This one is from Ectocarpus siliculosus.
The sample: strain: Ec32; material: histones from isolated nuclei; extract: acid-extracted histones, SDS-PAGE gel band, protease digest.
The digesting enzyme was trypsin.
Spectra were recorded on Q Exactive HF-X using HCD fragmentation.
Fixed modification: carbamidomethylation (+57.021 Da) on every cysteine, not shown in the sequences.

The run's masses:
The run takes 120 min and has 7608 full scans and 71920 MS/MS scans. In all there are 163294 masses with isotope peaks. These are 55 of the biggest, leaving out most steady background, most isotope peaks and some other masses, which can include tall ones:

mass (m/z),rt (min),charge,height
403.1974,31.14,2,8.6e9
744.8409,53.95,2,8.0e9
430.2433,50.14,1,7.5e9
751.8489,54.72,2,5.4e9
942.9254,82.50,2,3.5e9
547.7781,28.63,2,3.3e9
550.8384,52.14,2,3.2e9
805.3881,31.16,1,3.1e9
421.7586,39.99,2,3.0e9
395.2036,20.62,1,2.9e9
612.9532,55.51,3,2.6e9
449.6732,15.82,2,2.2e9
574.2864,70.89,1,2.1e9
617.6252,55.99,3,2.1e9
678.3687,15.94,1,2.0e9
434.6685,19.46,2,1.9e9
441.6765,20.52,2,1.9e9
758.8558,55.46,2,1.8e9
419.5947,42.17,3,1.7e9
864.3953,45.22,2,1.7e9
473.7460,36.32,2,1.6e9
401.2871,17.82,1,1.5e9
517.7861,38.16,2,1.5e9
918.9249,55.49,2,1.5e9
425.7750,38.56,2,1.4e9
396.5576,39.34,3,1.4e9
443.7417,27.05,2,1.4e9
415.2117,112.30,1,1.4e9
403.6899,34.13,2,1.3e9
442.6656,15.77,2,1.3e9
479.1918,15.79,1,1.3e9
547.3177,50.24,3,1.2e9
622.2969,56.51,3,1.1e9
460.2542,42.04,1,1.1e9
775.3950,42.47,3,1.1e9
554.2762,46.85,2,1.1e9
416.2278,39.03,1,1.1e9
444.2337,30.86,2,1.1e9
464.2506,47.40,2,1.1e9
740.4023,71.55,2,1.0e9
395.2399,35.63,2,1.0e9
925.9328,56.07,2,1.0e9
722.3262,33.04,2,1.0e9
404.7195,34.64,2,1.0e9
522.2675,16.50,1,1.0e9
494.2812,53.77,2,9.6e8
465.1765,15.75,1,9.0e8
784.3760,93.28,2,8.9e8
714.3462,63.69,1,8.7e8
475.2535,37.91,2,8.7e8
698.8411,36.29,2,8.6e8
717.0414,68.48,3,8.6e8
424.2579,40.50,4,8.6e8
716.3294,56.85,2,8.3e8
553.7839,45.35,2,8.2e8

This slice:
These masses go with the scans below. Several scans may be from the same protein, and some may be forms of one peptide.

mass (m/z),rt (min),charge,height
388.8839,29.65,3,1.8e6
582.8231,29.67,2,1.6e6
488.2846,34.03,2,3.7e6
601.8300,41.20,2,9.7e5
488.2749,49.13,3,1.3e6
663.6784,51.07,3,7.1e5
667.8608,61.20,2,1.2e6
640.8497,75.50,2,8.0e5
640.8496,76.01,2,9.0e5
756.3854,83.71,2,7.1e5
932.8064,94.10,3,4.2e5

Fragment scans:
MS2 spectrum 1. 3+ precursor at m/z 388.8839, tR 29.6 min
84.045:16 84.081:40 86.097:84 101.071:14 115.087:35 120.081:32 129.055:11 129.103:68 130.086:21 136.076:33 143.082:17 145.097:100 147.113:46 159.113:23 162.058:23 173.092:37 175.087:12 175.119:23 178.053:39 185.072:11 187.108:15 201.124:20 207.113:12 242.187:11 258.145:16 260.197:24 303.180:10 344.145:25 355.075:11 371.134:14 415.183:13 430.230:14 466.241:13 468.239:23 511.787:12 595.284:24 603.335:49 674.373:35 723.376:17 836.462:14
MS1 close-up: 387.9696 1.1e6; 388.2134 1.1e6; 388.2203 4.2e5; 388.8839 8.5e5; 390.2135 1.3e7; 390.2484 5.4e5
Identified fragments:
- 84.05: immonium E-H2O
- 84.08: immonium K-NH3
- 86.10: immonium L/I
- 115.09: a2
- 136.08: immonium Y
- 143.08: b2
- 175.12: y1
- 258.15: internal ASV
- 303.18: y3
- 466.24: y4
- 511.79: y9++
- 595.28: y5
- 723.38: y6
- 836.46: y7
Sequence: AASVLKEYGAR
Reliability: 0.99
Protein: ribose-phosphate diphosphokinase (Esi_0252_0005, D7FTL1)

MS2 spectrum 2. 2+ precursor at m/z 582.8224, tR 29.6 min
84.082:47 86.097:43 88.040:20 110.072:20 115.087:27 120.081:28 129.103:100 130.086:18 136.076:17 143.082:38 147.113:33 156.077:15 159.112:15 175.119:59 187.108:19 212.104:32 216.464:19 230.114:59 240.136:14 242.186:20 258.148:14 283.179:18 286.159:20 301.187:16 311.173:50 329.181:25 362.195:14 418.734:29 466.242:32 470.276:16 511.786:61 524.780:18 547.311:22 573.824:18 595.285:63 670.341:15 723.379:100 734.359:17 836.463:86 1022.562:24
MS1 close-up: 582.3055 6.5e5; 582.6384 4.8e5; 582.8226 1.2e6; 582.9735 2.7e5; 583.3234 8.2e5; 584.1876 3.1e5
The same neutral mass as scan 1, at another charge and at about the same time. The peaks in common include scan 1's b2, y1, y4, y5, y6, y7 and y9++.
Identified fragments:
- 84.08: immonium K-NH3
- 86.10: immonium L/I
- 115.09: a2
- 136.08: immonium Y
- 143.08: b2
- 159.11: internal SV-CO
- 175.12: y1
- 187.11: internal SV
- 212.10: b3-H2O
- 230.11: b3
- 240.14: internal KE-H2O
- 242.19: internal LK
- 258.15: internal KE
- 301.19: a4
- 311.17: b4-H2O
- 329.18: b4
- 362.20: y6++
- 418.73: y7++
- 466.24: y4
- 511.79: y9++
- 595.29: y5
- 723.38: y6
- 836.46: y7
- 1022.56: y9
Sequence: AASVLKEYGAR
Reliability: 0.99
Protein: ribose-phosphate diphosphokinase (Esi_0252_0005, D7FTL1)

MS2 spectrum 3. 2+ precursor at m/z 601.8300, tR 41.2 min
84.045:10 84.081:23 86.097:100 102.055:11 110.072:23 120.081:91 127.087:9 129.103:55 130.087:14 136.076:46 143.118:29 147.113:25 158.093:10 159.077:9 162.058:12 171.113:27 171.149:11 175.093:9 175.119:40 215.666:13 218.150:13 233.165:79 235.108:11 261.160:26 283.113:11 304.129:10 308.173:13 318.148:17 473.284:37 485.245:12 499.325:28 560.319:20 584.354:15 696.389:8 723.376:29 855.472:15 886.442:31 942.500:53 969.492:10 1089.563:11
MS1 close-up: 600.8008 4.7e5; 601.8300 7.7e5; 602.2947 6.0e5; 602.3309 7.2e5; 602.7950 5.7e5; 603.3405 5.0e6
Identified fragments:
- 84.08: immonium K-NH3
- 86.10: immonium L/I
- 120.08: immonium F
- 129.10: y1-H2O
- 130.09: y1-NH3
- 147.11: y1
- 218.15: y2
- 233.17: a2
- 235.11: internal FS
- 261.16: b2
- 499.33: y5
- 855.47: y9
- 942.50: y10
- 1089.56: y11
Sequence: IFSGNANPALAK
Reliability: 0.99
Protein: ribose-phosphate diphosphokinase (Esi_0252_0005, D7FTL1)

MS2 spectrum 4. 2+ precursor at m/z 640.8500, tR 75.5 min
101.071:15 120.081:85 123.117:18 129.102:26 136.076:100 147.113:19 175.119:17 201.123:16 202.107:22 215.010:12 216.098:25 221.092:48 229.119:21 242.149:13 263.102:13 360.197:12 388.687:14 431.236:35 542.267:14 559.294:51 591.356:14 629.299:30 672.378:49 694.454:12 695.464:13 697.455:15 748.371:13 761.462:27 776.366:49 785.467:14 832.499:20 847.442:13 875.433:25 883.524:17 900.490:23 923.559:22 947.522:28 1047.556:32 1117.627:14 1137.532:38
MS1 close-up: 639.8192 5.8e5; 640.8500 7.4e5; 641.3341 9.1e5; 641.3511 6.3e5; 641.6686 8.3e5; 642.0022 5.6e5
Identified fragments:
- 129.10: y1-H2O
- 136.08: immonium Y
- 147.11: y1
- 221.09: b2
- 242.15: internal AGL
- 591.36: y5
- 761.46: y7
- 832.50: y8
- 883.52: y9-CH4SO
- 947.52: y9
- 1117.63: y11
Sequence: YGLDAGLAM(ox)IIK
Reliability: 0.99
Protein: ribose-phosphate diphosphokinase (Esi_0252_0005, D7FTL1)
Likely also present: QRTDQFVFDILQAQGR, 3+, precursor 641.33. Ions: y1 175.12, y3 360.20, y4 431.24, y5 559.29, b5 629.30, y6 672.38, b6 776.37, y7 785.47, b7 875.43, y8 900.49, y9 1047.56, b9 1137.53

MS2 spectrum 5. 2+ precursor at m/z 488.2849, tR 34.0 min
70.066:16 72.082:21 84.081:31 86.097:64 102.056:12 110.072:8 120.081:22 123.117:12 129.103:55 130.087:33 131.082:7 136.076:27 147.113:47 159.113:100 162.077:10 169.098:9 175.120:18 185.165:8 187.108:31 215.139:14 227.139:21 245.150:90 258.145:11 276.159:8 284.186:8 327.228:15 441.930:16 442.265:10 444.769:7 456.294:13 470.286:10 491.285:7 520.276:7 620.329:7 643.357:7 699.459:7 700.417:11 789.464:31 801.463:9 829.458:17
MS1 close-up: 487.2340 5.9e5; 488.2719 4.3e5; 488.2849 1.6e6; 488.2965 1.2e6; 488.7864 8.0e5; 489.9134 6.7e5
Identified fragments:
- 70.07: immonium P
- 72.08: immonium V
- 84.08: immonium K-NH3
- 86.10: immonium L/I
- 102.06: immonium E
- 120.08: immonium F
- 129.10: y1-H2O
- 130.09: y1-NH3
- 147.11: y1
- 159.11: a2
- 169.10: b2-H2O
- 187.11: b2
- 258.15: y2-H2O
- 276.16: y2
- 444.77: y7++
- 456.29: b4
- 520.28: y4
- 700.42: b6
- 789.46: y6
- 801.46: a7
- 829.46: b7
Sequence: SVLRPFEK
Reliability: 0.98
Protein: Tic22-like (Esi_0371_0006, D7FZH1)

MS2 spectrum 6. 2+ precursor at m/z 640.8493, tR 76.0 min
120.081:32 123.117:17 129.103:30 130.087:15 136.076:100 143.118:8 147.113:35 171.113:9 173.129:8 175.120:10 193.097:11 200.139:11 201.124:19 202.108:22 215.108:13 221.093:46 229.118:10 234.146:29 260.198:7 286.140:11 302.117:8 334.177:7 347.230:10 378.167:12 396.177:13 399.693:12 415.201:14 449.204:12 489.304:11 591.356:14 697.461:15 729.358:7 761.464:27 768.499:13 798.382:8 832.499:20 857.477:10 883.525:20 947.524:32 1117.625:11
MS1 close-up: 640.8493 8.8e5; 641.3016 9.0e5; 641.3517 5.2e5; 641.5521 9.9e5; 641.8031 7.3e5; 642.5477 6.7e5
Same precursor as scan 4. The peaks in common include scan 4's b2, y1, y5, y7, y8, y9 and y11.
Identified fragments:
- 129.10: y1-H2O
- 130.09: y1-NH3
- 136.08: immonium Y
- 143.12: internal GL-CO
- 147.11: y1
- 171.11: internal GL
- 193.10: a2
- 201.12: internal LD-CO
- 221.09: b2
- 229.12: internal LD
- 260.20: y2
- 286.14: internal GLD
- 334.18: b3
- 449.20: b4
- 591.36: y5
- 697.46: y7-CH4SO
- 761.46: y7
- 768.50: y8-CH4SO
- 832.50: y8
- 883.53: y9-CH4SO
- 947.52: y9
- 1117.63: y11
Sequence: YGLDAGLAM(ox)IIK
Reliability: 0.99
Protein: ribose-phosphate diphosphokinase (Esi_0252_0005, D7FTL1)

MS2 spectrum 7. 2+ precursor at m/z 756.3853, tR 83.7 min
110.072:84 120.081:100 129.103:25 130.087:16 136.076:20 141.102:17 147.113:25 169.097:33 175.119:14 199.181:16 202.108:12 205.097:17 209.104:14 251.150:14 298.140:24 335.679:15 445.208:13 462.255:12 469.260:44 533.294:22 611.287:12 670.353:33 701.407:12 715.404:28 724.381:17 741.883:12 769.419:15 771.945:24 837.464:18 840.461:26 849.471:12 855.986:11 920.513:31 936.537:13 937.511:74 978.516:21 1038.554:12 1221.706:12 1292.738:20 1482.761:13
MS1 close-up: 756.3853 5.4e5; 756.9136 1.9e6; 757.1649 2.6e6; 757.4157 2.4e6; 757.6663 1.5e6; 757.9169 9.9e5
Identified fragments:
- 120.08: immonium F
- 129.10: y1-H2O
- 130.09: y1-NH3
- 147.11: y1
- 205.10: b2
- 849.47: y7
- 978.52: y8
Sequence: FGETVEFVDELVK
Reliability: 0.90
Protein: PI3K/PI4K catalytic domain-containing protein (Esi_0038_0019, D8LLV8)

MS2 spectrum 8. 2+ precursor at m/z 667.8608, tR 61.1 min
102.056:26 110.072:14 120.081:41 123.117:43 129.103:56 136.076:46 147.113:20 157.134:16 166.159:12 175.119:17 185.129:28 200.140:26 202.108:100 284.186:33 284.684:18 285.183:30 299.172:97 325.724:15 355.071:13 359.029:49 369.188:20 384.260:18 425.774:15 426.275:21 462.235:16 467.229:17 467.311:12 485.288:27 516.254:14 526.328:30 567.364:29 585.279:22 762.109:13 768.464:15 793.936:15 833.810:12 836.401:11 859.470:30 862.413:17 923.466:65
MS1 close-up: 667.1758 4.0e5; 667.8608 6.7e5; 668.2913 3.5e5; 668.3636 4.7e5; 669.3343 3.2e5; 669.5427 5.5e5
Identified fragments:
- 120.08: immonium F
- 129.10: y1-H2O
- 147.11: y1
- 157.13: a2
- 185.13: b2
- 299.17: b3
- 369.19: y6-H2O++
- 462.24: y8++
- 859.47: y8-CH4SO
- 923.47: y8
Sequence: LANLPAFM(ox)VTNK
Reliability: 0.90
Protein: Tic22-like (Esi_0371_0006, D7FZH1)

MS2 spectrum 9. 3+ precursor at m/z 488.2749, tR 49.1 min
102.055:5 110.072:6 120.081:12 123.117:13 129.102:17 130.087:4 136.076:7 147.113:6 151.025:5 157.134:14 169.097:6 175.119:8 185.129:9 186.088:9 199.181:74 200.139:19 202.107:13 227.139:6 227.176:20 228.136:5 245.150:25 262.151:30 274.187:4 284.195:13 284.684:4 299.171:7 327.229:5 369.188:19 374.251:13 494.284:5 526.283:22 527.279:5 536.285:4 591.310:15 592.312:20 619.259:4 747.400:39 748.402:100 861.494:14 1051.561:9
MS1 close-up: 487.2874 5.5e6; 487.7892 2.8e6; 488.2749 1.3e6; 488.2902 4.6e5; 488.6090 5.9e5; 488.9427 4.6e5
Compared with scan 8, this peptide measures about 128.10 Da heavier. Shared peaks include that scan's b2, b3 and y1. Shifted by that mass, divided by the ion's charge: that scan's y8 to 1051.56 (y9 here), y8++ to 526.28 (y9++ here).
Identified fragments:
- 120.08: immonium F
- 129.10: y1-H2O
- 130.09: y1-NH3
- 147.11: y1
- 157.13: a2
- 185.13: b2
- 299.17: b3
- 494.28: y9-CH4SO++
- 526.28: y9++
- 1051.56: y9
Sequence: LANLPAFM(ox)VTNKK
Reliability: 0.90
Protein: Tic22-like (Esi_0371_0006, D7FZH1)

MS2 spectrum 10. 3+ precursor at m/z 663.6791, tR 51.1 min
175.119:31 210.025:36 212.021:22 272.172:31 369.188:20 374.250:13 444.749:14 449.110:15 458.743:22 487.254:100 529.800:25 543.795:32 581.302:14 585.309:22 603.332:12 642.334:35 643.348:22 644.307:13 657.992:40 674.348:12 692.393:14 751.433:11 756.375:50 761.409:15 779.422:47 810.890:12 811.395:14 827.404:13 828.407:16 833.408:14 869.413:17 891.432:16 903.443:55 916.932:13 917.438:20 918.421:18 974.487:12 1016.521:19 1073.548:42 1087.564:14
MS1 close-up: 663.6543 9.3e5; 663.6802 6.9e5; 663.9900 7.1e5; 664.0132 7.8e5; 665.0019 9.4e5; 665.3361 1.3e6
Identified fragments:
- 175.12: y1
- 458.74: b8++
- 487.25: b9++
- 543.80: b10++
- 585.31: y5
- 603.33: b5-H2O
- 642.33: y6
- 674.35: b12++
- 692.39: b6
- 756.38: y7
- 761.41: b7-H2O
- 779.42: b7
- 903.44: y8
- 1016.52: y9
- 1073.55: y10
Sequence: RVFAFASHGLFNGPANQR
Reliability: 0.99
Protein: ribose-phosphate diphosphokinase (Esi_0252_0005, D7FTL1)

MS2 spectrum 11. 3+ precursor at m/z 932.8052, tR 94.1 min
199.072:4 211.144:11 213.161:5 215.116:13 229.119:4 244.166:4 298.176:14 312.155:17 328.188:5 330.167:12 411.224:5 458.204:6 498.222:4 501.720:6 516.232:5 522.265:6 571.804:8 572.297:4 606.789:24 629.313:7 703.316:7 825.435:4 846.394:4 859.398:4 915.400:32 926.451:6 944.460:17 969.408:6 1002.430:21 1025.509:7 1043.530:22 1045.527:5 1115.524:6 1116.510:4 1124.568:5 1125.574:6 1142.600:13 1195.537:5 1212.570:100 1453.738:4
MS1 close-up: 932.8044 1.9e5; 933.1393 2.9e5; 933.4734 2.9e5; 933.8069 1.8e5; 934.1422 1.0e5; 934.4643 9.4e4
Identified fragments:
- 211.14: internal IP
- 213.16: internal VL
- 229.12: internal EV
- 244.17: y2
- 298.18: internal PLS
- 312.16: internal SEL-H2O
- 328.19: internal EVV
- 330.17: internal SEL
- 458.20: y8++
- 498.22: b5-H2O
- 501.72: y9++
- 516.23: b5
- 606.79: y11++
- 629.31: b6
- 703.32: y6
- 915.40: y8
- 926.45: b9-H2O
- 944.46: b9
- 1002.43: y9
- 1025.51: b10-H2O
- 1043.53: b10
- 1115.52: y10
- 1142.60: b11
- 1195.54: y11-NH3
- 1212.57: y11
- 1453.74: b14-H2O
Sequence: LADSELSEVVVLDTIPLSPDCANNPK
Reliability: 0.90
Protein: ribose-phosphate diphosphokinase (Esi_0252_0005, D7FTL1)

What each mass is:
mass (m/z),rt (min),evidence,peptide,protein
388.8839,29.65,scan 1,AASVLKEYGAR,ribose-phosphate diphosphokinase (D7FTL1)
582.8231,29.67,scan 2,AASVLKEYGAR,ribose-phosphate diphosphokinase (D7FTL1)
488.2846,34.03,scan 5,SVLRPFEK,Tic22-like (D7FZH1)
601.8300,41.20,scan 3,IFSGNANPALAK,ribose-phosphate diphosphokinase (D7FTL1)
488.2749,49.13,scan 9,LANLPAFM(ox)VTNKK,Tic22-like (D7FZH1)
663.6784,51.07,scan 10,RVFAFASHGLFNGPANQR,ribose-phosphate diphosphokinase (D7FTL1)
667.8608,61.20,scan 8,LANLPAFM(ox)VTNK,Tic22-like (D7FZH1)
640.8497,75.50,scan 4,YGLDAGLAM(ox)IIK,ribose-phosphate diphosphokinase (D7FTL1)
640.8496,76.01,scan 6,YGLDAGLAM(ox)IIK,ribose-phosphate diphosphokinase (D7FTL1)
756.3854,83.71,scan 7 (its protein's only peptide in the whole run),FGETVEFVDELVK,PI3K/PI4K catalytic domain-containing protein (D8LLV8) (rests on one peptide)
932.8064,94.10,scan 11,LADSELSEVVVLDTIPLSPDCANNPK,ribose-phosphate diphosphokinase (D7FTL1)

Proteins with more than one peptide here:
- Scans 1, 2, 3, 4, 6, 10 and 11: 5 peptides of ribose-phosphate diphosphokinase (Esi_0252_0005, D7FTL1). These scans cover residues 147-158, 330-341 and 379-433 of its 461 residues.
- Scans 5, 8 and 9: 3 peptides of Tic22-like (Esi_0371_0006, D7FZH1). These scans cover residues 157-164 and 171-183 of its 389 residues.